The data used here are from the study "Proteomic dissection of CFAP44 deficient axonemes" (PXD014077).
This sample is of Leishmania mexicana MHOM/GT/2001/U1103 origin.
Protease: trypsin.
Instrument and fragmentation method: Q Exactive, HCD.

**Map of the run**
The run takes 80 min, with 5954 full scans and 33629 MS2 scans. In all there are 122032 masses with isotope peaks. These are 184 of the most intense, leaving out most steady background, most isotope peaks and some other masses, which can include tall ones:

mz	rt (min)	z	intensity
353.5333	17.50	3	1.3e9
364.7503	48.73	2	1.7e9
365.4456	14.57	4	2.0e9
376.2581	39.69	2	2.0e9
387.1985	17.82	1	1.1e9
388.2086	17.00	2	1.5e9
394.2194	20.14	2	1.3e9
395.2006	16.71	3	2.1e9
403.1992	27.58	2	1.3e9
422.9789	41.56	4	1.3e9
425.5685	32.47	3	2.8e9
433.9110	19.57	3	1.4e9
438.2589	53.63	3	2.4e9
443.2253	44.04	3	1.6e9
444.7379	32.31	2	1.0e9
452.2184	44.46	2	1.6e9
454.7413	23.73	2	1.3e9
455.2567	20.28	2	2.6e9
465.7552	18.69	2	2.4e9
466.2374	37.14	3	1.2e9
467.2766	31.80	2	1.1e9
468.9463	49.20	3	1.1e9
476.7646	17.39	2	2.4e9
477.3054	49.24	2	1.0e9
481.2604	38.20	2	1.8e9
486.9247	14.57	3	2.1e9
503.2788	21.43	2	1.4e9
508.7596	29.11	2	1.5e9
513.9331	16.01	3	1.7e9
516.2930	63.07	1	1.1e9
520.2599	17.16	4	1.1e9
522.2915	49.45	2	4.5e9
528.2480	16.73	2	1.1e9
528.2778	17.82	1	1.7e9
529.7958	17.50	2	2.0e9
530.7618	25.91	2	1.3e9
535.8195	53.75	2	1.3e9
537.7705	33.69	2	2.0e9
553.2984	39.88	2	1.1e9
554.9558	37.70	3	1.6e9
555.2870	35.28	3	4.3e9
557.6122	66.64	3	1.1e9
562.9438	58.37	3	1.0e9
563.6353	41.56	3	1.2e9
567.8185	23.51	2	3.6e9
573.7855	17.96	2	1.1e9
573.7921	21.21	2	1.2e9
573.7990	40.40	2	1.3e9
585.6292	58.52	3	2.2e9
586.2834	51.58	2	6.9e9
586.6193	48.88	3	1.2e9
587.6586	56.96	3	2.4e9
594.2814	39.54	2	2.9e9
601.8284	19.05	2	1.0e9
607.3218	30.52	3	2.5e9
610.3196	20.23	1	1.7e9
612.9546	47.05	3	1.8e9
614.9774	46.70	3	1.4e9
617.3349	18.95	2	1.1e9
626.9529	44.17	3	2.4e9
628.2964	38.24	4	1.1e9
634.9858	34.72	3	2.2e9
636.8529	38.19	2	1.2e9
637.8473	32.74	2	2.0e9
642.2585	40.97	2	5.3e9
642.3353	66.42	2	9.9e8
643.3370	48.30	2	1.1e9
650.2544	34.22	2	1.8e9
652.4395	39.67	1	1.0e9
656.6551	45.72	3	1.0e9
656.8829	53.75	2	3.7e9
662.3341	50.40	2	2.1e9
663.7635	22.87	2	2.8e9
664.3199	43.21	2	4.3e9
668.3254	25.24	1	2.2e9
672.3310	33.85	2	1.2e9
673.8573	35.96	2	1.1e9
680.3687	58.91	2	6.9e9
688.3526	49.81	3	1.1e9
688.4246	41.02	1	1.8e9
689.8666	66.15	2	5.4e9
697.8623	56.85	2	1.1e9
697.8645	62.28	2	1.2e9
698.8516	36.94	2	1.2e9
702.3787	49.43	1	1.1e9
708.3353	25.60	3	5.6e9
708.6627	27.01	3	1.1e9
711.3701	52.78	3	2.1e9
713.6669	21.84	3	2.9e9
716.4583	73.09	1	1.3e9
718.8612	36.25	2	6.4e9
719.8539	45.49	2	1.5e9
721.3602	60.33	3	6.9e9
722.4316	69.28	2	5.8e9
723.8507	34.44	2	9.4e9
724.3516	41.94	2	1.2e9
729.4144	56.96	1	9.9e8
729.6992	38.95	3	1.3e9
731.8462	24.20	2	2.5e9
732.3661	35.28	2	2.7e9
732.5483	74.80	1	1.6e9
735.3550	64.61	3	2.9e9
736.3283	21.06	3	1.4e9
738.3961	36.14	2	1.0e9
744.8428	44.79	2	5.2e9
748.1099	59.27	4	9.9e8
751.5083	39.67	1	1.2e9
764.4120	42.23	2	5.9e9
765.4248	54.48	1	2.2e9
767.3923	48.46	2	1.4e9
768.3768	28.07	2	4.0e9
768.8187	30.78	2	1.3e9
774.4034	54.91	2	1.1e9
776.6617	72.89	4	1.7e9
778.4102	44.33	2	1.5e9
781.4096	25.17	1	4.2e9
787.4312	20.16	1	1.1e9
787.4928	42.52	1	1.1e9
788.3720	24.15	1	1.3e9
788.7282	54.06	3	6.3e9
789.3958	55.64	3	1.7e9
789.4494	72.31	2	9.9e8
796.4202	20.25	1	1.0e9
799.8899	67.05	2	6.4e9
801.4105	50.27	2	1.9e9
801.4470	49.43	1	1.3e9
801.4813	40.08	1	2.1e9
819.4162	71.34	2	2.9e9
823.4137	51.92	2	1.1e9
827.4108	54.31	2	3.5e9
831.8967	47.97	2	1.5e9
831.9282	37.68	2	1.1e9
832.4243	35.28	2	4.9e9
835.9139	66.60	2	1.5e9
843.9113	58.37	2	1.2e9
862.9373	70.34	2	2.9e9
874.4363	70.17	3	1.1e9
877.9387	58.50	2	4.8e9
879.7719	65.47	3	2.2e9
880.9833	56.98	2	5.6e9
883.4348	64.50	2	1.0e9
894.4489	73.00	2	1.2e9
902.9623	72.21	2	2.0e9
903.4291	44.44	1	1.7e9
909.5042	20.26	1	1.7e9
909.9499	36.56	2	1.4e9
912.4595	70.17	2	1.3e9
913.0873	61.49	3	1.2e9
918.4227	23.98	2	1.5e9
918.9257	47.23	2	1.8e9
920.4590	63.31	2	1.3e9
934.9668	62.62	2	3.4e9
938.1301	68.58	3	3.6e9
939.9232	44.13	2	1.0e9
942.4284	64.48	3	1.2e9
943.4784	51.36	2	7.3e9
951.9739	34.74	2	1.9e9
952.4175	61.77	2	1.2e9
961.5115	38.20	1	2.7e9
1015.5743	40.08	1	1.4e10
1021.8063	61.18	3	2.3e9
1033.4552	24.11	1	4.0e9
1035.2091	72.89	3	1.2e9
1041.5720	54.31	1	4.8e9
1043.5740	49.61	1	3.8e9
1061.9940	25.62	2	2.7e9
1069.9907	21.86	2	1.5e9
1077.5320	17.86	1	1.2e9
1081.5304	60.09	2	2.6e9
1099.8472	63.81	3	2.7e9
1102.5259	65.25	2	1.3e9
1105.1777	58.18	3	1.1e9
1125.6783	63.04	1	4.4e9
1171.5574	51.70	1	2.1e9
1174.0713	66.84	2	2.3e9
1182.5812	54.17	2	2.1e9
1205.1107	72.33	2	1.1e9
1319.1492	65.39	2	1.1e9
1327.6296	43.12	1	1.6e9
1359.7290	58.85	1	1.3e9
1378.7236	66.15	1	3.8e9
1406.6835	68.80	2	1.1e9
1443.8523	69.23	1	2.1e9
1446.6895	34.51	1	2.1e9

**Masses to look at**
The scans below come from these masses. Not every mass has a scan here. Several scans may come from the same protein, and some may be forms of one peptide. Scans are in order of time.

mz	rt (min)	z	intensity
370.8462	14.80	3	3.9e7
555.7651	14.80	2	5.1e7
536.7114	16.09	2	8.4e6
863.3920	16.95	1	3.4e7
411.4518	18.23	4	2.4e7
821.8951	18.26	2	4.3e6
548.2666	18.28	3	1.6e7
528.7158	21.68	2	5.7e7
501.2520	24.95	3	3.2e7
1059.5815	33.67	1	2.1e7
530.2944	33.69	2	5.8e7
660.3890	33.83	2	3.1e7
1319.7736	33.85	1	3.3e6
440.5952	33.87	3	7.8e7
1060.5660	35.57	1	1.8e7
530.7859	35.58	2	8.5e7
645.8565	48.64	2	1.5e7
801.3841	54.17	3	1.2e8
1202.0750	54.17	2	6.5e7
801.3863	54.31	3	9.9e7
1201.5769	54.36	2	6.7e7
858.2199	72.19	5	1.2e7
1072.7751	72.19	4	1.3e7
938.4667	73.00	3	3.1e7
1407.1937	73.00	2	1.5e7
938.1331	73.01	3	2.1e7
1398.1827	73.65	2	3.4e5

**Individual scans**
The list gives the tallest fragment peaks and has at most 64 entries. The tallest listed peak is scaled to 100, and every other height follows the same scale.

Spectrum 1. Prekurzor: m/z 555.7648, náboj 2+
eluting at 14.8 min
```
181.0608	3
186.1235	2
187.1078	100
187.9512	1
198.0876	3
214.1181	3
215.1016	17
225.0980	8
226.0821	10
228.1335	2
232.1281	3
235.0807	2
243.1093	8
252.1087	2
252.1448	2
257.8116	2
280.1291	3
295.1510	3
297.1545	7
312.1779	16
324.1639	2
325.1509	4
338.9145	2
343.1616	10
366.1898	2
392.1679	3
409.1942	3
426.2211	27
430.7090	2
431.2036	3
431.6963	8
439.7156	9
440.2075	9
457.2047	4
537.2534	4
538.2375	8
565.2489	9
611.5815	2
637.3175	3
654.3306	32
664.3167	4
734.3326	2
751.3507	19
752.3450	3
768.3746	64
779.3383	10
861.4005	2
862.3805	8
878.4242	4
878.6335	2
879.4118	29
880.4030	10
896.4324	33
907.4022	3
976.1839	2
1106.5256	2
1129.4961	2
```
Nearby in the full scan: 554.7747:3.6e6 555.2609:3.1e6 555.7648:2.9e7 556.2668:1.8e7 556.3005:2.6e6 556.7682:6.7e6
What it could be:
#1 DVQNVENHR	very likely, 90%
Interpreted peaks:
ion	m/z
int. NV-28	186.1235
a2	187.1078
int. NV	214.1181
b2	215.1016
int. VQ	228.1335
int. QN	243.1093
int. NH	252.1087
y2-17	295.1510
y2	312.1779
b3-18	325.1509
b3	343.1616
y3-17	409.1942
y3	426.2211
y7-18^2	439.7156
y7-17^2	440.2075
b4	457.2047
y4-18	537.2534
y4-17	538.2375
y5	654.3306
y6-17	751.3507
y6	768.3746
y7-18	878.4242
y7-17	879.4118
y7	896.4324

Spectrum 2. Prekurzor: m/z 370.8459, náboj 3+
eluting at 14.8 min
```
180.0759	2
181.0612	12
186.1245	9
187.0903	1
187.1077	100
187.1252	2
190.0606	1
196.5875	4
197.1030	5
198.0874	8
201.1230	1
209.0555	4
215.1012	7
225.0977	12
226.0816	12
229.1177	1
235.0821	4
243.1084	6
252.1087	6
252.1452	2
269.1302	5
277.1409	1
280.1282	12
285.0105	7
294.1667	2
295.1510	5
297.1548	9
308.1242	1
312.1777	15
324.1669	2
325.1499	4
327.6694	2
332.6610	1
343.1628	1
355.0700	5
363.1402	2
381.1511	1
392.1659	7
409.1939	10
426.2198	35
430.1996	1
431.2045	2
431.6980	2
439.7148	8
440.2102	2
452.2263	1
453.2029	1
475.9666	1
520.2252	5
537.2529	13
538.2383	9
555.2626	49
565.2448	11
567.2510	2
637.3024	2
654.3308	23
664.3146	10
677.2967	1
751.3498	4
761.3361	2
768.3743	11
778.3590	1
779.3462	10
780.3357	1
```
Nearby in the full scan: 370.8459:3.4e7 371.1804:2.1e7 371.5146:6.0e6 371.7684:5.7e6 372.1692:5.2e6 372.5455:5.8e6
Same neutral mass as scan 1, in a different charge state and at about the same time. Shared peaks include scan 1's b2, b3, y2, y3, y5 and y6.
What it could be:
#1 DVQNVENHR	very likely, 90%
Interpreted peaks:
ion	m/z
a2	187.1077
int. VE-28	201.1230
b2	215.1012
int. VE	229.1177
int. QN	243.1084
int. NH	252.1087
y4-18^2	269.1302
y2-18	294.1667
y2-17	295.1510
y2	312.1777
b3-18	325.1499
y5^2	327.6694
b3	343.1628
int. ENH-18	363.1402
int. ENH	381.1511
y3-17	409.1939
y3	426.2198
y7-18^2	439.7148
y7-17^2	440.2102
y4-18	537.2529
y4-17	538.2383
y4	555.2626
y5-17	637.3024
y5	654.3308
y6-17	751.3498
y6	768.3743

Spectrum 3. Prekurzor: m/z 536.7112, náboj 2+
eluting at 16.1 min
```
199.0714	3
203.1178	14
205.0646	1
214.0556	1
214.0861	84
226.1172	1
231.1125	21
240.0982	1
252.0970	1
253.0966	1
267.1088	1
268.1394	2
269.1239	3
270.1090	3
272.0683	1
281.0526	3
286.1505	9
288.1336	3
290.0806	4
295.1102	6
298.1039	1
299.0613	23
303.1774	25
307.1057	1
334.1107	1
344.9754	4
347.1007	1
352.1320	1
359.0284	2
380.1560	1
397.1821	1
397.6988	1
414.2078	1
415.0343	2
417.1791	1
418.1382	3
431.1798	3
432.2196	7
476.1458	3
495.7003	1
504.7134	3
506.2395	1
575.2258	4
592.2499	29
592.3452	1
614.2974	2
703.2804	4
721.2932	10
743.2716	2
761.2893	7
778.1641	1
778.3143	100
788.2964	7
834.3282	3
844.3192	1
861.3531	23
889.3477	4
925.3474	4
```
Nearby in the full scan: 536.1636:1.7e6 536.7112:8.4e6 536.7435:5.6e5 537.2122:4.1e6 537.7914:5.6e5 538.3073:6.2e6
What it could be:
#1 FM[+15.9949]GEC[+57.0215]EQR	near certain, 99%
Interpreted peaks:
ion	m/z
int. M[+15.9949]G	205.0646
b2-64	231.1125
int. EC[+57.0215]-18	272.0683
y2-17	286.1505
b3-64	288.1336
int. EC[+57.0215]	290.0806
b2	295.1102
y2	303.1774
int. GEC[+57.0215]	347.1007
b3	352.1320
y3-18	414.2078
b4-64	417.1791
int. C[+57.0215]EQ	418.1382
y3	432.2196
int. GEC[+57.0215]E	476.1458
precursor-64^2	504.7134
y4-17	575.2258
y4	592.2499
y5-18	703.2804
y5	721.2932
y6-17	761.2893
y6	778.3143
y7-64	861.3531
y7	925.3474

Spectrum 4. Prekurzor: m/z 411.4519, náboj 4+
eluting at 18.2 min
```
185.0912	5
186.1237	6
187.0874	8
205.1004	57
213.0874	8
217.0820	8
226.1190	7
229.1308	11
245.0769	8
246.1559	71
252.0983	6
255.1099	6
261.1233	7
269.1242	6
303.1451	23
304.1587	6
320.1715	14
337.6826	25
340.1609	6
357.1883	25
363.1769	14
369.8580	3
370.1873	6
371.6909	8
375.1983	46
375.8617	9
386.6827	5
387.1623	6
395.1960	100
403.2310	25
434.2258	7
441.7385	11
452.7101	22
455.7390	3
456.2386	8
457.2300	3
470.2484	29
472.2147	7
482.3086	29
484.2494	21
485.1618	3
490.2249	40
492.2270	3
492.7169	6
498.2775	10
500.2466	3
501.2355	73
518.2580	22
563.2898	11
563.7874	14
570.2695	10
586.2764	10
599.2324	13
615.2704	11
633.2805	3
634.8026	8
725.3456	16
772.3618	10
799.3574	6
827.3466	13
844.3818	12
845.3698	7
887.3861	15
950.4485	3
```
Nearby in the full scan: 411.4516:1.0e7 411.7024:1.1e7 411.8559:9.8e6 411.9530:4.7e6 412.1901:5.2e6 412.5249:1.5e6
What it could be:
#1 YRHERPAGWDEAR	near certain, 99%
Interpreted peaks:
ion	m/z
int. PAG	226.1190
y2-17	229.1308
y2	246.1559
b2-17	303.1451
b7^3	304.1587
b2	320.1715
y3-18	357.1883
b5-17^2	363.1769
b5^2	371.6909
y3	375.1983
b7^2	455.7390
b3	457.2300
y4-18	472.2147
b8^2	484.2494
y4	490.2249
b4	586.2764
b10^2	634.8026
b5-17	725.3456

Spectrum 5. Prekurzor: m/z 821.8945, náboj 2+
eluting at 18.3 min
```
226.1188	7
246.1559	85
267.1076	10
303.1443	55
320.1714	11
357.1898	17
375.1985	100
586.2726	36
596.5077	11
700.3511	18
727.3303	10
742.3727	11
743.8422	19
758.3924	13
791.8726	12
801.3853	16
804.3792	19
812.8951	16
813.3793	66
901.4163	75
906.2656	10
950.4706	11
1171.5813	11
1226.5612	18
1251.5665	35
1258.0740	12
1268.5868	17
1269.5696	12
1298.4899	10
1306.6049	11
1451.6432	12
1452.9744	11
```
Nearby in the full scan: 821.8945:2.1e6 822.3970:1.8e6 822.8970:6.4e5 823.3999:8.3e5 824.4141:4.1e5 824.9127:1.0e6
Same neutral mass as scan 4, in a different charge state and at about the same time. The peaks in common include scan 4's b2, b4, y2 and y3.
What it could be:
#1 YRHERPAGWDEAR	near certain, 99%
Interpreted peaks:
ion	m/z
int. PAG	226.1188
y2	246.1559
int. HE	267.1076
b2-17	303.1443
b2	320.1714
y3-18	357.1898
y3	375.1985
b4	586.2726
b5	742.3727
precursor-18^2	812.8951
precursor-17^2	813.3793
y8	901.4163
b10-17	1251.5665
b10	1268.5868
b12-17	1451.6432

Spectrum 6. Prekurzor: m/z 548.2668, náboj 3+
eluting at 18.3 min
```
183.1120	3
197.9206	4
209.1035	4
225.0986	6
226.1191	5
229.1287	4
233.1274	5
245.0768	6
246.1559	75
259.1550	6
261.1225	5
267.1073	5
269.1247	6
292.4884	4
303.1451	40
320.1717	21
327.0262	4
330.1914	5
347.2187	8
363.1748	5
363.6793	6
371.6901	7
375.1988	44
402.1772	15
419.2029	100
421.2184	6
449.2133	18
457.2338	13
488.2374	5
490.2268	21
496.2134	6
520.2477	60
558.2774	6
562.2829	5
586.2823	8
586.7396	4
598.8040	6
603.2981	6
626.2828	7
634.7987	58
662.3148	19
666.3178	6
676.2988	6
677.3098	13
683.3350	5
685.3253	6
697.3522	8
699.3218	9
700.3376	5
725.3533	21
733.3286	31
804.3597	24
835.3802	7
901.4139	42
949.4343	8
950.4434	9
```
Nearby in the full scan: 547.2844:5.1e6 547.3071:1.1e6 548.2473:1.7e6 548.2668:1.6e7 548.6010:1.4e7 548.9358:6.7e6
Same neutral mass as scan 4, in a different charge state and at about the same time. Recurring here: that scan's b2, b3, b4, b5^2, b10^2, y2, y3 and y4.
What it could be:
#1 YRHERPAGWDEAR	near certain, 99%
Interpreted peaks:
ion	m/z
int. PAG	226.1191
y2-17	229.1287
int. DE	245.0768
y2	246.1559
int. HE	267.1073
b2-17	303.1451
b2	320.1717
b5-17^2	363.1748
b5^2	371.6901
y3	375.1988
b3	457.2338
y4	490.2268
a4	558.2774
b4	586.2823
b10-17^2	626.2828
b10^2	634.7987
y11^2	662.3148
y5	676.2988
b11^2	699.3218
b5-17	725.3533
y6	733.3286
y7	804.3597
y8	901.4139

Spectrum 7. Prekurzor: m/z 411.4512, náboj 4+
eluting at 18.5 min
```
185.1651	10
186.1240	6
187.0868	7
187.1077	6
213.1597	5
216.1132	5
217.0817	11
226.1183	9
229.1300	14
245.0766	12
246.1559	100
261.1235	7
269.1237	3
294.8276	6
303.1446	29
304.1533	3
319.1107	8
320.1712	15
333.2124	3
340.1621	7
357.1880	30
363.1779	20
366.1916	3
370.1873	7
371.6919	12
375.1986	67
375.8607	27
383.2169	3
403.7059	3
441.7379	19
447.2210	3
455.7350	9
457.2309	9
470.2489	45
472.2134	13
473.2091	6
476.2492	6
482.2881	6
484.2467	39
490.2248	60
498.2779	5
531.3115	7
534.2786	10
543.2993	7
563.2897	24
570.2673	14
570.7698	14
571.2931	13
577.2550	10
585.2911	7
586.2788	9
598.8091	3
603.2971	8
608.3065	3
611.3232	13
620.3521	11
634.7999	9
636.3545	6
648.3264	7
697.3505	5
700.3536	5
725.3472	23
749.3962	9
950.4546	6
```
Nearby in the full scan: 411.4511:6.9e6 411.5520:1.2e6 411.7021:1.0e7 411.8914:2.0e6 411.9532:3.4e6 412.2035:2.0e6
The same neutral mass as scan 5, in a different charge state and at about the same time. The peaks in common include that scan's b2, b4, y2 and y3.
What it could be:
#1 YRHERPAGWDEAR	near certain, 99%
Interpreted peaks:
ion	m/z
int. DE-28	217.0817
int. PAG	226.1183
y2-17	229.1300
int. DE	245.0766
y2	246.1559
b2-17	303.1446
b2	320.1712
y3-18	357.1880
b5-17^2	363.1779
b5^2	371.6919
y3	375.1986
b7-17^2	447.2210
b7^2	455.7350
b3	457.2309
y4-18	472.2134
b8^2	484.2467
y4	490.2248
b4	586.2788
b10^2	634.7999
b5-17	725.3472
b8-17	950.4546

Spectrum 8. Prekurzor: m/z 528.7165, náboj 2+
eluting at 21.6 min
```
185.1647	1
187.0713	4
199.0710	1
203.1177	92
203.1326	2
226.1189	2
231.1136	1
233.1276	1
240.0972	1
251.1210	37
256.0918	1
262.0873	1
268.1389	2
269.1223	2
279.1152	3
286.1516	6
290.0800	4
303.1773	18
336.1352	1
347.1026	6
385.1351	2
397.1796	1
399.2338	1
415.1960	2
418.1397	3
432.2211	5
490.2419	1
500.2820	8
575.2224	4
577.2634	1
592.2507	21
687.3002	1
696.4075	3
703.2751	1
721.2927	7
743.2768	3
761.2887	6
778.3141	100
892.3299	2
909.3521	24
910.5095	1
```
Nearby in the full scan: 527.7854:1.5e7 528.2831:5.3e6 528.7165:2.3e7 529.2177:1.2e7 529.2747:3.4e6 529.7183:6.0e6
Relative to scan 3, this peptide measures about 15.99 Da lighter. Shared peaks include scan 3's y2, y3, y4, y5 and y6. Shifted by that mass: scan 3's b2 to 279.1152, b3 to 336.1352, y7 to 909.3521.
What it could be:
#1 FMGEC[+57.0215]EQR	near certain, 99%
Interpreted peaks:
ion	m/z
int. GE	187.0713
a2	251.1210
int. EC[+57.0215]-28	262.0873
b2	279.1152
y2-17	286.1516
int. EC[+57.0215]	290.0800
y2	303.1773
b3	336.1352
int. GEC[+57.0215]	347.1026
y3-17	415.1960
int. C[+57.0215]EQ	418.1397
y3	432.2211
y4-17	575.2224
y4	592.2507
y5-18	703.2751
y5	721.2927
y6-17	761.2887
y6	778.3141
y7-17	892.3299
y7	909.3521

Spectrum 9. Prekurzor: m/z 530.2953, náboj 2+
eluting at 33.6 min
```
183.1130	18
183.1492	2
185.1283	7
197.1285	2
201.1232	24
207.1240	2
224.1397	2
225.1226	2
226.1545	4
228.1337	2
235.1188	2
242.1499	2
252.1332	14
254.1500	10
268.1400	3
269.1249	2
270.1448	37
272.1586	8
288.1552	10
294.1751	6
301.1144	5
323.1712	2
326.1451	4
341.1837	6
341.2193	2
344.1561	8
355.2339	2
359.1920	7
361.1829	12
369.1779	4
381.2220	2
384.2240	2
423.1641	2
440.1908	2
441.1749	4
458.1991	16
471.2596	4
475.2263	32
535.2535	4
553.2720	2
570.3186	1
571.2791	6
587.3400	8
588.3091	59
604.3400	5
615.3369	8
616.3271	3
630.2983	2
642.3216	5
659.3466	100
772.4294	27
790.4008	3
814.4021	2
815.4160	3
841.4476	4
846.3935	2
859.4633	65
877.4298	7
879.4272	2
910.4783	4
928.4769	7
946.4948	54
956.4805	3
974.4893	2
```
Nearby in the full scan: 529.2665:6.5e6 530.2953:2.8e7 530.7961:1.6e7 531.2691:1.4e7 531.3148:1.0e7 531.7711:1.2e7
What it could be:
#1 LSSLALNGER	near certain, 99%
Interpreted peaks:
ion	m/z
b2-18	183.1130
int. LA	185.1283
b2	201.1232
int. LN	228.1337
int. SLA-18	254.1500
b3-18	270.1448
int. SLA	272.1586
b3	288.1552
int. NGE	301.1144
y3-17	344.1561
int. SSLA	359.1920
y3	361.1829
y4-17	458.1991
y4	475.2263
y5-17	571.2791
y5	588.3091
y6-17	642.3216
y6	659.3466
y7	772.4294
y8-18	841.4476
y8	859.4633
y9-18	928.4769
y9	946.4948

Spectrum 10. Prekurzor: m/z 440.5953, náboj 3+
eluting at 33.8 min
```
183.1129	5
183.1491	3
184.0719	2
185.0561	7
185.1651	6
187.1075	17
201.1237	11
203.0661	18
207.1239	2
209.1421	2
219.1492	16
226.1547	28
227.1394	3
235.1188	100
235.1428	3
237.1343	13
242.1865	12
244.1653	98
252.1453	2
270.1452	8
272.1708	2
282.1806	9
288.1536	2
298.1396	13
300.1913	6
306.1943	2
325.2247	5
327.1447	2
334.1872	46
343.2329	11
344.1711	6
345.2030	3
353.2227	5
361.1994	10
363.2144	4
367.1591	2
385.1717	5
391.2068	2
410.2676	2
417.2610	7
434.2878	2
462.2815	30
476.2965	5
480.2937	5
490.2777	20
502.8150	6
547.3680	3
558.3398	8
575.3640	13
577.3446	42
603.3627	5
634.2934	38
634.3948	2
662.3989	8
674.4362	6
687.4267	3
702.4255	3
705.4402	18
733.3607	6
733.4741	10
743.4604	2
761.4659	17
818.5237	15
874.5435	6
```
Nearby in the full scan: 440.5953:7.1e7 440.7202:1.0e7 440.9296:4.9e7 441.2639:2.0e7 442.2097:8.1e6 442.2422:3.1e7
What it could be:
#1 DSLSVIKPHVPK	near certain, 99%
Interpreted peaks:
ion	m/z
b2-18	185.0561
b2	203.0661
y2-18	226.1547
y2-17	227.1394
y2	244.1653
int. LSV-18	282.1806
a3	288.1536
b3-18	298.1396
int. LSV	300.1913
y3-18	325.2247
int. PHV	334.1872
y3	343.2329
y6^2	353.2227
b7-18^2	363.2144
b4-18	385.1717
y4-18	462.2815
int. IKPH	476.2965
y4	480.2937
y9^2	502.8150
y5	577.3446
y6	705.4402
y7	818.5237

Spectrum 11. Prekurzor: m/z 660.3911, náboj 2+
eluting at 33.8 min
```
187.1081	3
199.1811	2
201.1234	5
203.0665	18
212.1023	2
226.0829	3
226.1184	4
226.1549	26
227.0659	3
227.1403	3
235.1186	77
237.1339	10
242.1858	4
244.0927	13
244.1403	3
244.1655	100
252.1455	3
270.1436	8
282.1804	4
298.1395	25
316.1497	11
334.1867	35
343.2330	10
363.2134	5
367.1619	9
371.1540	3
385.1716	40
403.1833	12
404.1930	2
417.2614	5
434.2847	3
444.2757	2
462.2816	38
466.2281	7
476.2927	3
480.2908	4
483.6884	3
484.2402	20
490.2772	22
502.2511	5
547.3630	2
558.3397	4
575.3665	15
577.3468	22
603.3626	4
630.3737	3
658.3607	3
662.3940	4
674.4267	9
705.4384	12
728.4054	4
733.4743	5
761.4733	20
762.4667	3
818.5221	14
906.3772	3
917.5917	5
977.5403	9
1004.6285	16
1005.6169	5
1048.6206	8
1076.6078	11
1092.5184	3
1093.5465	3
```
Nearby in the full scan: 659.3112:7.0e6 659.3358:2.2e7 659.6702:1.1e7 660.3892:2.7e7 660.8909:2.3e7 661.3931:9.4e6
Same neutral mass as scan 10, in a different charge state and at about the same time. Recurring here: scan 10's b2, y2, y3, y4, y5, y6 and y7.
What it could be:
#1 DSLSVIKPHVPK	near certain, 99%
Interpreted peaks:
ion	m/z
int. SV	187.1081
int. SL	201.1234
b2	203.0665
y2-18	226.1549
y2-17	227.1403
int. PH	235.1186
int. HV	237.1339
int. IK	242.1858
y2	244.1655
b3-18	298.1395
b3	316.1497
int. PHV	334.1867
y3	343.2330
b7-18^2	363.2134
b4-18	385.1716
b4	403.1833
y4-18	462.2816
y4	480.2908
b5-18	484.2402
b5	502.2511
y5	577.3468
y6	705.4384
y7	818.5221
y8	917.5917
b9	977.5403
y9	1004.6285
a10	1048.6206
b10	1076.6078

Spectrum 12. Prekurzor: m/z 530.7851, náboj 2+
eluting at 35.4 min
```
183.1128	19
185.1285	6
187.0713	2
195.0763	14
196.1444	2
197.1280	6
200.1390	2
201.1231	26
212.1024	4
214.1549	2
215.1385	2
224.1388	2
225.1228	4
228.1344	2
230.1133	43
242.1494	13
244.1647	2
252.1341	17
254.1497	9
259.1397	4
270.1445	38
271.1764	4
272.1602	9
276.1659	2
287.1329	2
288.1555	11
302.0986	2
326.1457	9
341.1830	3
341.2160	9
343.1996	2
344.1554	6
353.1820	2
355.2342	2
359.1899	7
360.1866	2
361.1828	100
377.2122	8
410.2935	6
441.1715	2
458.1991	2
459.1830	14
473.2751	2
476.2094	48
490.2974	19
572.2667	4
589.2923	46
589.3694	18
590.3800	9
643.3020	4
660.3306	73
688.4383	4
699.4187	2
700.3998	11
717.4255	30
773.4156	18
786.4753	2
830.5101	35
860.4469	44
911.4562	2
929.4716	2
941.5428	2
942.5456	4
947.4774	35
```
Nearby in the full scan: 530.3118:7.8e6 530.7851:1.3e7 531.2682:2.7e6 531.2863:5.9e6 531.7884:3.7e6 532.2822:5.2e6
Relative to scan 9, this peptide measures about 0.98 Da heavier. The peaks in common include that scan's b2, b3 and y3. Moved by the same mass: scan 9's y4 to 476.2094, y5 to 589.2923, y6 to 660.3306, y7 to 773.4156, y8 to 860.4469.
What it could be:
#1 LSSLALN[+0.9840]GER	near certain, 99%
Interpreted peaks:
ion	m/z
b2-18	183.1128
int. LA	185.1285
int. GE	187.0713
b2	201.1231
int. SLA-18	254.1497
b3-18	270.1445
int. SLA	272.1602
y2-17	287.1329
b3	288.1555
int. N[+0.9840]GE	302.0986
y3-17	344.1554
int. SSLA	359.1899
y3	361.1828
y4-18	458.1991
y4-17	459.1830
y4	476.2094
y5-17	572.2667
y5	589.2923
y6-17	643.3020
y6	660.3306
y7	773.4156
y8	860.4469
y9-18	929.4716
y9	947.4774

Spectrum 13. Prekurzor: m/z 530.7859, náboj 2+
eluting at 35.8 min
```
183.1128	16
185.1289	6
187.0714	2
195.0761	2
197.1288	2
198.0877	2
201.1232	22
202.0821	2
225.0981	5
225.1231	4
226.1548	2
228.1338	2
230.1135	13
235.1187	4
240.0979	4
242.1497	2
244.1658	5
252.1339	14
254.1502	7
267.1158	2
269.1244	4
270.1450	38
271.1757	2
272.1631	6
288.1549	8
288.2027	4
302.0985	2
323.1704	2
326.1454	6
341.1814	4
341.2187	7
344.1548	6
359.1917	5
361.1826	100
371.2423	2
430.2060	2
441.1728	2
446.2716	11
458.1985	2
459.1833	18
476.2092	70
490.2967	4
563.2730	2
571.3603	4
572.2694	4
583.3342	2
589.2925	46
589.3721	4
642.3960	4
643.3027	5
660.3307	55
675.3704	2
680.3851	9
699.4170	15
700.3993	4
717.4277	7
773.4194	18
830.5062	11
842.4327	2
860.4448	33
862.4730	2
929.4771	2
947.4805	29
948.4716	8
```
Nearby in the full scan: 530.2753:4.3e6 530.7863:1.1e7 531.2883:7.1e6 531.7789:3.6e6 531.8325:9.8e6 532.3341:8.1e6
Same precursor as scan 12 and at about the same time. Recurring here: scan 12's b3, y3, y4, y5, y6, y7, y8 and y9.
What it could be:
#1 LSSLALN[+0.9840]GER	near certain, 99%
Interpreted peaks:
ion	m/z
b2-18	183.1128
int. LA	185.1289
int. GE	187.0714
b2	201.1232
b3-18	270.1450
b3	288.1549
int. N[+0.9840]GE	302.0985
y3-17	344.1548
int. SSLA	359.1917
y3	361.1826
y4-18	458.1985
y4-17	459.1833
y4	476.2092
y5-17	572.2694
y5	589.2925
y6-17	643.3027
y6	660.3307
y7	773.4194
y8-18	842.4327
y8	860.4448
y9	947.4805

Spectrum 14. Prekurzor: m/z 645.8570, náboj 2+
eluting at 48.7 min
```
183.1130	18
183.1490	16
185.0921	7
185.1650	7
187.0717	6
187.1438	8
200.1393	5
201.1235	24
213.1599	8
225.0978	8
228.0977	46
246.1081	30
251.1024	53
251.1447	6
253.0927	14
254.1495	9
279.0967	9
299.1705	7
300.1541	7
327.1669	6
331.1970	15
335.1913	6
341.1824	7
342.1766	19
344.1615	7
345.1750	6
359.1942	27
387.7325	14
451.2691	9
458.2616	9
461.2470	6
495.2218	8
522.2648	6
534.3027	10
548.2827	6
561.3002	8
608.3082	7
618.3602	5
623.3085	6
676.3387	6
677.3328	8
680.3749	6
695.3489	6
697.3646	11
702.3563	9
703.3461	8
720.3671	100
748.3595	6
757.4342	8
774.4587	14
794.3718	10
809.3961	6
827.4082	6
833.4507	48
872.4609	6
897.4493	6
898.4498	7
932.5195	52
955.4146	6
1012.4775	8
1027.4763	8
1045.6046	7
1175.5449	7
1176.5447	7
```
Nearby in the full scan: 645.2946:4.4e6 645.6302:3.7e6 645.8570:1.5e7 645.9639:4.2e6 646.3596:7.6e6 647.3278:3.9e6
What it could be:
#1 SSAIVLPTYPSR	near certain, 99%
Interpreted peaks:
ion	m/z
int. PS	185.0921
int. IV-28	185.1650
int. IV	213.1599
b3-18	228.0977
b3	246.1081
a4	331.1970
b4-18	341.1824
y3-17	342.1766
b4	359.1942
b5	458.2616
y4	522.2648
y5	623.3085
y6-18	702.3563
y6-17	703.3461
y6	720.3671
y7	833.4507
b9	932.5195
y9	1045.6046

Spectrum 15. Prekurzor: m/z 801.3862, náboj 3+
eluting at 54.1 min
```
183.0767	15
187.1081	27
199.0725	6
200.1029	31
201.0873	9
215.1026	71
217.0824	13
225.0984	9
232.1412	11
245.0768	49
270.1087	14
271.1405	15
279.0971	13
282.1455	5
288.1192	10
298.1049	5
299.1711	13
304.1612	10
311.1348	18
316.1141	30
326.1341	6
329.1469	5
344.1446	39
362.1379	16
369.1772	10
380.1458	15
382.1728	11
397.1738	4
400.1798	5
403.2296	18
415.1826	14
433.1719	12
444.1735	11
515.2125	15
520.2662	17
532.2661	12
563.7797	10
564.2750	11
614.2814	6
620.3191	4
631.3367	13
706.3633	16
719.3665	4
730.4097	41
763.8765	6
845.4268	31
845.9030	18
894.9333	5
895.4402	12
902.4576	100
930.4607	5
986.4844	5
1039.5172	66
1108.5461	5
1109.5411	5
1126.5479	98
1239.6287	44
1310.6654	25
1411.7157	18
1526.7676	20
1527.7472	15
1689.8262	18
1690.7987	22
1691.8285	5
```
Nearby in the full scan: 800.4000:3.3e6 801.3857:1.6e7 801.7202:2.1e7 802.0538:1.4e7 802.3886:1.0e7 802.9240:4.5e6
What it could be:
#1 VDEAQAVYDTALSHGDVVEVER	near certain, 99%
Interpreted peaks:
ion	m/z
int. EA-18	183.0767
a2	187.1081
int. DT-18	199.0725
int. AQ	200.1029
int. EA	201.0873
b2	215.1026
int. DT	217.0824
int. SH	225.0984
int. DE	245.0768
int. DTA-18	270.1087
int. AQA	271.1405
int. YD	279.0971
int. DTA	288.1192
int. DEA-18	298.1049
int. QAV	299.1711
y2	304.1612
int. EAQ-18	311.1348
int. DEA	316.1141
b3-18	326.1341
int. EAQ	329.1469
b3	344.1446
int. YDT	380.1458
b4-18	397.1738
int. EAQA	400.1798
y3	403.2296
b4	415.1826
int. DEAQ	444.1735
y9^2	520.2662
y10^2	563.7797
b6	614.2814
y11^2	620.3191
y5	631.3367
y13^2	706.3633
y6	730.4097
y14^2	763.8765
y16^2	894.9333
y8	902.4576
y17^2	930.4607
y9	1039.5172
y10-18	1108.5461
y10-18 isotope	1109.5411
y10	1126.5479
y11	1239.6287
y12	1310.6654
y13	1411.7157

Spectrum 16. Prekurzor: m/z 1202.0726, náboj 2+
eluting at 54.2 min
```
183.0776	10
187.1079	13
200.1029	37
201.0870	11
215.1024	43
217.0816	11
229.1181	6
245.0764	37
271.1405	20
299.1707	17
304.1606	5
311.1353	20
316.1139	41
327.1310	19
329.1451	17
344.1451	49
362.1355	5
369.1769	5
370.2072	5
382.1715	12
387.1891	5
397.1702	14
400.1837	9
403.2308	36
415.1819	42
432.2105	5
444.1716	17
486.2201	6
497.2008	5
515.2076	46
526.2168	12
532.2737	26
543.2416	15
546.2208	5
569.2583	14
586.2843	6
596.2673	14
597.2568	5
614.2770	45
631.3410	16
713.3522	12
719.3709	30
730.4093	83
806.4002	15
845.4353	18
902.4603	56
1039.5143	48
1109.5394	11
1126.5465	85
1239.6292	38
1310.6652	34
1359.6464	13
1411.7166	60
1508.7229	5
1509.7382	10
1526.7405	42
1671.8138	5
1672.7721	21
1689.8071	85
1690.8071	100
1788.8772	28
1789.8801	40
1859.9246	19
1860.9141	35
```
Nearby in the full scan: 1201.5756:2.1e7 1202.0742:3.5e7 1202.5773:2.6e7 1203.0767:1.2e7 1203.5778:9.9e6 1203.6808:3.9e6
What it could be:
#1 VDEAQAVYDTALSHGDVVEVER picked at isotope +1	near certain, 99%
Interpreted peaks:
ion	m/z
int. EA-18	183.0776
a2	187.1079
int. AQ	200.1029
int. EA	201.0870
b2	215.1024
int. DT	217.0816
int. VE	229.1181
int. DE	245.0764
int. AQA	271.1405
int. QAV	299.1707
y2	304.1606
int. EAQ-18	311.1353
int. DEA	316.1139
int. EAQ	329.1451
b3	344.1451
int. AQAV	370.2072
a4	387.1891
b4-18	397.1702
int. EAQA	400.1837
y3	403.2308
b4	415.1819
int. DEAQ	444.1716
b5-17	526.2168
y4	532.2737
b5	543.2416
a6	586.2843
b6-18	596.2673
b6-17	597.2568
b6	614.2770
y5	631.3410
b7	713.3522
y6	730.4093
y7	845.4353
y8	902.4603
y9	1039.5143
y10	1126.5465
y11	1239.6292
y12	1310.6652
y13	1411.7166
y14-18	1508.7229
y14-18 isotope	1509.7382
y14	1526.7405
y15-18	1671.8138
y15	1689.8071
y15 isotope	1690.8071
y16	1788.8772
y16 isotope	1789.8801
y17	1859.9246
y17 isotope	1860.9141

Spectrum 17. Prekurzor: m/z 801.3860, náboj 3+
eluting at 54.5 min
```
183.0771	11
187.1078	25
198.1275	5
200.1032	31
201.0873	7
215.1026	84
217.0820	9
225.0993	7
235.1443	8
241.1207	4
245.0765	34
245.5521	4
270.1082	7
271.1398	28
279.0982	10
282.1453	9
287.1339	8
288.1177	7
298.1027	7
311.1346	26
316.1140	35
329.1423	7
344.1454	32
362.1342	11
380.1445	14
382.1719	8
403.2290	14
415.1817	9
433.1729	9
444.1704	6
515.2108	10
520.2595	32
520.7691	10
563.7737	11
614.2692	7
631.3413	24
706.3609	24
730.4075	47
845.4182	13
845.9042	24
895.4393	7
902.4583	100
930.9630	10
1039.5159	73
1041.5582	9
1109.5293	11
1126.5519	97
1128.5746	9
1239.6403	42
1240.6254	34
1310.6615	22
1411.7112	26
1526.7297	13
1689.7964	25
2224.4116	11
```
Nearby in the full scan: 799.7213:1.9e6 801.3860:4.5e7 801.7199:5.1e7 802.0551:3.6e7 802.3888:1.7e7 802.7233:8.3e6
The same precursor as scan 15 and at about the same time. Recurring here: scan 15's y9, y9^2, y10, y10^2, y11, y12, y13 and y13^2.
What it could be:
#1 VDEAQAVYDTALSHGDVVEVER	near certain, 99%
Interpreted peaks:
ion	m/z
int. EA-18	183.0771
a2	187.1078
int. AQ	200.1032
int. EA	201.0873
b2	215.1026
int. DT	217.0820
int. SH	225.0993
int. DE	245.0765
int. DTA-18	270.1082
int. AQA	271.1398
int. YD	279.0982
y2-17	287.1339
int. DTA	288.1177
int. DEA-18	298.1027
int. EAQ-18	311.1346
int. DEA	316.1140
int. EAQ	329.1423
b3	344.1454
int. YDT-18	362.1342
int. YDT	380.1445
y3	403.2290
b4	415.1817
int. DEAQ	444.1704
y9^2	520.2595
y10^2	563.7737
b6	614.2692
y5	631.3413
y13^2	706.3609
y6	730.4075
y15^2	845.4182
y8	902.4583
y9	1039.5159
y10-17	1109.5293
y10	1126.5519
y11	1239.6403
y12	1310.6615
y13	1411.7112
y14	1526.7297
y15	1689.7964

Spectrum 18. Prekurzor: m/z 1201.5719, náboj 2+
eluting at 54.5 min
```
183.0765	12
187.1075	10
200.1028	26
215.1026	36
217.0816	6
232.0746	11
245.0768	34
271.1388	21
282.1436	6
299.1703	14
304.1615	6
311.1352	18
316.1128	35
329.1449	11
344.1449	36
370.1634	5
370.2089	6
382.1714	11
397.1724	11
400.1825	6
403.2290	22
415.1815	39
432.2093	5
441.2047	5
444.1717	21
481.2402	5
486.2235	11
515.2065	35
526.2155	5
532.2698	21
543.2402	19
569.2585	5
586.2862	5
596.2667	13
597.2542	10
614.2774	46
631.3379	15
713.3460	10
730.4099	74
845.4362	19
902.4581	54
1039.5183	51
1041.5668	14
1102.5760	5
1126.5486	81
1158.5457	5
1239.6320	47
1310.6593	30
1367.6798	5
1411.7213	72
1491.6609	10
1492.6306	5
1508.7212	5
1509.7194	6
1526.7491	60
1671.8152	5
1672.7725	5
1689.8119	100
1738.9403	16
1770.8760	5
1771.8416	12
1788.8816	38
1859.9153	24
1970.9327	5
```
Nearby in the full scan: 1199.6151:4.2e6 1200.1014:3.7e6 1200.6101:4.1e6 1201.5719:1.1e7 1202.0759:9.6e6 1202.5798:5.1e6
Same neutral mass as scan 17, in a different charge state and at about the same time. Shared peaks include that scan's y8, y9, y10, y11, y12, y13, y14 and y15.
What it could be:
#1 VDEAQAVYDTALSHGDVVEVER	very likely, 90%
Interpreted peaks:
ion	m/z
a2	187.1075
int. AQ	200.1028
b2	215.1026
int. DT	217.0816
int. DE	245.0768
int. AQA	271.1388
int. QAV	299.1703
y2	304.1615
int. EAQ-18	311.1352
int. DEA	316.1128
int. EAQ	329.1449
b3	344.1449
int. AQAV	370.2089
b4-18	397.1724
int. EAQA	400.1825
y3	403.2290
b4	415.1815
int. DEAQ	444.1717
b5-17	526.2155
y4	532.2698
b5	543.2402
a6	586.2862
b6-18	596.2667
b6-17	597.2542
b6	614.2774
y5	631.3379
b7	713.3460
y6	730.4099
y7	845.4362
y8	902.4581
y9	1039.5183
y10	1126.5486
y11	1239.6320
y12	1310.6593
y13	1411.7213
y14-18	1508.7212
y14-17	1509.7194
y14	1526.7491
y15	1689.8119
y16-18	1770.8760
y16	1788.8816
y17	1859.9153
y18-17	1970.9327

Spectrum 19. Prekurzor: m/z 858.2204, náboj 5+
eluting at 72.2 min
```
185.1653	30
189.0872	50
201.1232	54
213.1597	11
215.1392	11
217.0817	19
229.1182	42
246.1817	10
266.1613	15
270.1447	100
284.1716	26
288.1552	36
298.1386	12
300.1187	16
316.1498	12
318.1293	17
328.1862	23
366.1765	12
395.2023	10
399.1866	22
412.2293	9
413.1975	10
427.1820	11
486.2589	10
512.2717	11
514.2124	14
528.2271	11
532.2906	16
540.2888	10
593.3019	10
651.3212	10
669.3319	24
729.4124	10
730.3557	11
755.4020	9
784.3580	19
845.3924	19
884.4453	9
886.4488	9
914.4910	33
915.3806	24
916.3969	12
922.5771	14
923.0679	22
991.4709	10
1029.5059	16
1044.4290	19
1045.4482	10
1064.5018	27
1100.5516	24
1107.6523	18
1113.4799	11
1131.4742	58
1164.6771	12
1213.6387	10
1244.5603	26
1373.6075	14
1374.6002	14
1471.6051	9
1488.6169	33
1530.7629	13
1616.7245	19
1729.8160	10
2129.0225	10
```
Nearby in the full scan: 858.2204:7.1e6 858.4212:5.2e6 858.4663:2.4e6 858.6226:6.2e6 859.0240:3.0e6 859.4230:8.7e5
What it could be:
#1 TSVIDLSETLAALHDIQHVDPTAEIKDELSEMDEQQHK picked at isotope +1	likely, 80%
#2 TSVIDLSETLAALHDIQ[+0.9840]HVDPTAEIKDELSEMDEQQHK	long shot, 10%
Interpreted peaks under the best match:
ion	m/z
int. VI-28	185.1653
b2	189.0872
int. LS	201.1232
int. VI	213.1597
int. TL	215.1392
int. SE	217.0817
int. ID	229.1182
y2-18	266.1613
b3-18	270.1447
y2	284.1716
b3	288.1552
int. DLS-18	298.1386
int. SET-18	300.1187
int. DLS	316.1498
int. SET	318.1293
int. VID	328.1862
int. LHD	366.1765
y3-17	395.2023
int. PTAE	399.1866
y3	412.2293
int. EIKD	486.2589
int. PTAEI	512.2717
y8-17^2	514.2124
y4	540.2888
y5-18	651.3212
y5	669.3319
y6	784.3580
y25^3	991.4709
y18^2	1064.5018
y9	1131.4742
y10	1244.5603
y11	1373.6075
y11 isotope	1374.6002
y12-17	1471.6051
y12	1488.6169
y13	1616.7245
y14	1729.8160

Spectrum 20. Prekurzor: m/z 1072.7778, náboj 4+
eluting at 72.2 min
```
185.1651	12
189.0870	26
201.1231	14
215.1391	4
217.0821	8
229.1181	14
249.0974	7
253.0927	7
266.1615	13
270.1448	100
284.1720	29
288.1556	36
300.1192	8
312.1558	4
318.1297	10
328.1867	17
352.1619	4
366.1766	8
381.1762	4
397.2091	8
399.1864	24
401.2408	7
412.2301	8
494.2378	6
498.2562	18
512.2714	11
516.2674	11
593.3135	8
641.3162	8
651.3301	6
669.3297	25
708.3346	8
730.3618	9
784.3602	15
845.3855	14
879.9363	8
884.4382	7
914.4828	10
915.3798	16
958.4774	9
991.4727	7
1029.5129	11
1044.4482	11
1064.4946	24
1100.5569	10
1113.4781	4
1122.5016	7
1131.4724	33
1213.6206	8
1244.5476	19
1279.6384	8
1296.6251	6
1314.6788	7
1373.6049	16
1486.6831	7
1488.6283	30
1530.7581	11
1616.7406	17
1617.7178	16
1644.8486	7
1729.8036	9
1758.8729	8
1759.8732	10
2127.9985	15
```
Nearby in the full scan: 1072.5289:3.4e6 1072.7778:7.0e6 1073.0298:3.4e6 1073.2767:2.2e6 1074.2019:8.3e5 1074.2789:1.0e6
What it could be:
#1 TSVIDLSETLAALHDIQHVDPTAEIKDELSEMDEQQHK picked at isotope +2	very likely, 85%
Interpreted peaks:
ion	m/z
b2	189.0870
int. LS	201.1231
int. TL	215.1391
int. SE	217.0821
int. ID	229.1181
int. HD	253.0927
y2-18	266.1615
b3-18	270.1448
y2	284.1720
b3	288.1556
int. SET-18	300.1192
int. VDP	312.1558
int. SET	318.1297
int. VID	328.1867
int. HVD	352.1619
int. LHD	366.1766
int. PTAE	399.1864
b4	401.2408
y3	412.2301
int. HDIQ	494.2378
b5-18	498.2562
int. PTAEI	512.2714
b5	516.2674
y5-18	651.3301
y5	669.3297
y6	784.3602
y25^3	991.4727
y8	1044.4482
y18^2	1064.4946
y9-18	1113.4781
y9	1131.4724
y10	1244.5476
y11	1373.6049
y25^2	1486.6831
y12	1488.6283
y13	1616.7406
y14	1729.8036
y18	2127.9985

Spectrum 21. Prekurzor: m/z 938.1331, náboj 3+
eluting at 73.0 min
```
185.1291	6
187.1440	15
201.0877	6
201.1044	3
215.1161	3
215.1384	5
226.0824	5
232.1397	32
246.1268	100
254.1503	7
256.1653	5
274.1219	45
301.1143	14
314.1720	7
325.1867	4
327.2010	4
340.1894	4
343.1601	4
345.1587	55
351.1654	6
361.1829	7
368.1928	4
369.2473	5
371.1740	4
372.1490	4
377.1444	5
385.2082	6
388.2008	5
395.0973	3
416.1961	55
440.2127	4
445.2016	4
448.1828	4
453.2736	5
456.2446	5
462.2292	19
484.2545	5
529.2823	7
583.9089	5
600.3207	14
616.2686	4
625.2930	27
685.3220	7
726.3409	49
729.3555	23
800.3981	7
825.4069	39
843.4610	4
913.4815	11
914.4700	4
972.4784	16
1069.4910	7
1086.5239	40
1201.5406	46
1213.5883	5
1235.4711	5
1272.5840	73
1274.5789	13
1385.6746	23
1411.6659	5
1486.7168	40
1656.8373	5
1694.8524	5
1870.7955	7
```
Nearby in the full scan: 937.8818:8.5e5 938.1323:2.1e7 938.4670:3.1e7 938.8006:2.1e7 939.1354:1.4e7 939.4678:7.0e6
What it could be:
#1 C[+57.0215]IAAIAELAENGLTIADNFVTYTEGR	near certain, 99%
Interpreted peaks:
ion	m/z
int. IA	185.1291
int. LT-28	187.1440
int. AE	201.0877
y2-17	215.1161
int. LT	215.1384
y2	232.1397
a2	246.1268
int. IAA	256.1653
b2	274.1219
int. ENG	301.1143
int. IAE	314.1720
int. AAIA	327.2010
b3	345.1587
y3	361.1829
int. IAAI	369.2473
int. AENG	372.1490
int. DNF	377.1444
int. AIAE	385.2082
a4	388.2008
b4	416.1961
y4-17	445.2016
int. ADNF	448.1828
y4	462.2292
b5	529.2823
b6	600.3207
y5	625.2930
y6	726.3409
b7	729.3555
y14^2	800.3981
y7	825.4069
b9	913.4815
y8	972.4784
y9-17	1069.4910
y9	1086.5239
y10	1201.5406
b12	1213.5883
y11	1272.5840
y12	1385.6746
y13	1486.7168
y15	1656.8373

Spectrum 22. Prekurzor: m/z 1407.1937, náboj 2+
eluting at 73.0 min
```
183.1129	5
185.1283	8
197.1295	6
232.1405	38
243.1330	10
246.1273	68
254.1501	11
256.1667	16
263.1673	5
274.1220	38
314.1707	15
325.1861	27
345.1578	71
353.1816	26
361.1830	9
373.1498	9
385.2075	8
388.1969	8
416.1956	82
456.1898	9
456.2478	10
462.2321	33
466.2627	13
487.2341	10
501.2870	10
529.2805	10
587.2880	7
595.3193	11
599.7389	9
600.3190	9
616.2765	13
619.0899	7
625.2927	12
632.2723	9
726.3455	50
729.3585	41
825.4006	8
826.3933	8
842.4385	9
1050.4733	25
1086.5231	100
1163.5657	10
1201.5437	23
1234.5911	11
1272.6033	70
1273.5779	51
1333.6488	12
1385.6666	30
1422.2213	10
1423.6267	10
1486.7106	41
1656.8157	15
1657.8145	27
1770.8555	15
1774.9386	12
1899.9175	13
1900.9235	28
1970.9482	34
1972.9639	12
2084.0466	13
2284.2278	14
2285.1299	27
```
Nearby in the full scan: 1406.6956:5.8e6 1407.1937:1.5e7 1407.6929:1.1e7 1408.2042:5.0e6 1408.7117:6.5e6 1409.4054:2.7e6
What it could be:
#1 C[+57.0215]IAAIAELAENGLTIADNFVTYTEGR picked at isotope +1	near certain, 99%
Interpreted peaks:
ion	m/z
int. IA	185.1283
y2	232.1405
int. EL	243.1330
a2	246.1273
int. IAA	256.1667
b2	274.1220
int. IAE	314.1707
b3	345.1578
y3	361.1830
int. AIAE	385.2075
b4	416.1956
y4	462.2321
a5	501.2870
b5	529.2805
b6	600.3190
y5	625.2927
y6	726.3455
b7	729.3585
y7	825.4006
b8	842.4385
y9	1086.5231
y10	1201.5437
y11	1272.6033
y12	1385.6666
y13	1486.7106
y15	1656.8157
y15 isotope	1657.8145
y16	1770.8555
y17	1899.9175
y17 isotope	1900.9235
y18	1970.9482
y19	2084.0466

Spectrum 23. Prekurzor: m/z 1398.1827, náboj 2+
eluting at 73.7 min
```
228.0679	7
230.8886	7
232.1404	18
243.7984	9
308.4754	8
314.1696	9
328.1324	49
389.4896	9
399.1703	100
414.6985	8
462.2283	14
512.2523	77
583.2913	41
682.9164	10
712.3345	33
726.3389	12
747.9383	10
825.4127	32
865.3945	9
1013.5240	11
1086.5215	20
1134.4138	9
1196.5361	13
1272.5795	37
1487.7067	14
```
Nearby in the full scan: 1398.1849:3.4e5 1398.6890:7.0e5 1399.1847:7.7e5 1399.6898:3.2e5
What it could be:
#1 C[+39.9949]IAAIAELAENGLTIADNFVTYTEGR	toss-up, 40%
Interpreted peaks:
ion	m/z
y2	232.1404
int. IAE	314.1696
b3	328.1324
b4	399.1703
y4	462.2283
b5	512.2523
b6	583.2913
b7	712.3345
y6	726.3389
b8	825.4127
y9	1086.5215
y11	1272.5795

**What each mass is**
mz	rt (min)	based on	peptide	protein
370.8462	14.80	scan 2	DVQNVENHR	Paraflagellar rod component (E9AMY4)
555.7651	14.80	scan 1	DVQNVENHR	Paraflagellar rod component (E9AMY4)
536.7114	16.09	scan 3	FM[+15.9949]GEC[+57.0215]EQR	Paraflagellar rod component (E9AMY4)
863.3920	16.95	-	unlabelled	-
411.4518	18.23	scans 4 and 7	YRHERPAGWDEAR	Paraflagellar rod component (E9AMY4)
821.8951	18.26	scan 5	YRHERPAGWDEAR	Paraflagellar rod component (E9AMY4)
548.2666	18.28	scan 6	YRHERPAGWDEAR	Paraflagellar rod component (E9AMY4)
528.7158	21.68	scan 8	FMGEC[+57.0215]EQR	Paraflagellar rod component (E9AMY4)
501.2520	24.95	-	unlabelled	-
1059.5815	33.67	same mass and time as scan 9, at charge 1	LSSLALNGER	Paraflagellar rod component (E9AMY4)
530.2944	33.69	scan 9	LSSLALNGER	Paraflagellar rod component (E9AMY4)
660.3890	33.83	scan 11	DSLSVIKPHVPK	Paraflagellar rod component (E9AMY4)
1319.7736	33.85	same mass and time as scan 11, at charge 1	DSLSVIKPHVPK	Paraflagellar rod component (E9AMY4)
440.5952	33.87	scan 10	DSLSVIKPHVPK	Paraflagellar rod component (E9AMY4)
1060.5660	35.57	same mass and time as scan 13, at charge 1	LSSLALN[+0.9840]GER	Paraflagellar rod component (E9AMY4)
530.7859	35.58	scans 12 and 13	LSSLALN[+0.9840]GER	Paraflagellar rod component (E9AMY4)
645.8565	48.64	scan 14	SSAIVLPTYPSR	Paraflagellar rod component (E9AMY4)
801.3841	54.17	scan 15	VDEAQAVYDTALSHGDVVEVER	Paraflagellar rod component (E9AMY4)
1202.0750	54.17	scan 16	VDEAQAVYDTALSHGDVVEVER picked at isotope +1	Paraflagellar rod component (E9AMY4)
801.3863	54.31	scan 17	VDEAQAVYDTALSHGDVVEVER	Paraflagellar rod component (E9AMY4)
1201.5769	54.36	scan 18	VDEAQAVYDTALSHGDVVEVER	Paraflagellar rod component (E9AMY4)
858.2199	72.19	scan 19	TSVIDLSETLAALHDIQHVDPTAEIKDELSEMDEQQHK picked at isotope +1 (uncertain)	Paraflagellar rod component (E9AMY4)
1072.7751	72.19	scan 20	TSVIDLSETLAALHDIQHVDPTAEIKDELSEMDEQQHK picked at isotope +2	Paraflagellar rod component (E9AMY4)
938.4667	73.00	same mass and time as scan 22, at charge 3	C[+57.0215]IAAIAELAENGLTIADNFVTYTEGR picked at isotope +1	Paraflagellar rod component (E9AMY4)
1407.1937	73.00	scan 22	C[+57.0215]IAAIAELAENGLTIADNFVTYTEGR picked at isotope +1	Paraflagellar rod component (E9AMY4)
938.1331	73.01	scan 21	C[+57.0215]IAAIAELAENGLTIADNFVTYTEGR	Paraflagellar rod component (E9AMY4)
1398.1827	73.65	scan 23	C[+39.9949]IAAIAELAENGLTIADNFVTYTEGR (only a guess)	Paraflagellar rod component (E9AMY4), if the peptide is right

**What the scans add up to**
- Scans 1, 2, 3, 4, 5, 6, 7, 8, 9, 10, 11, 12, 13, 14, 15, 16, 17, 18, 19, 20, 21 and 22: 9 peptides of Paraflagellar rod component (LMXM_09_1320, E9AMY4). These scans cover residues 3-59, 71-91, 133-182 and 187-208 of its 605 residues. Scan 23 may belong here too.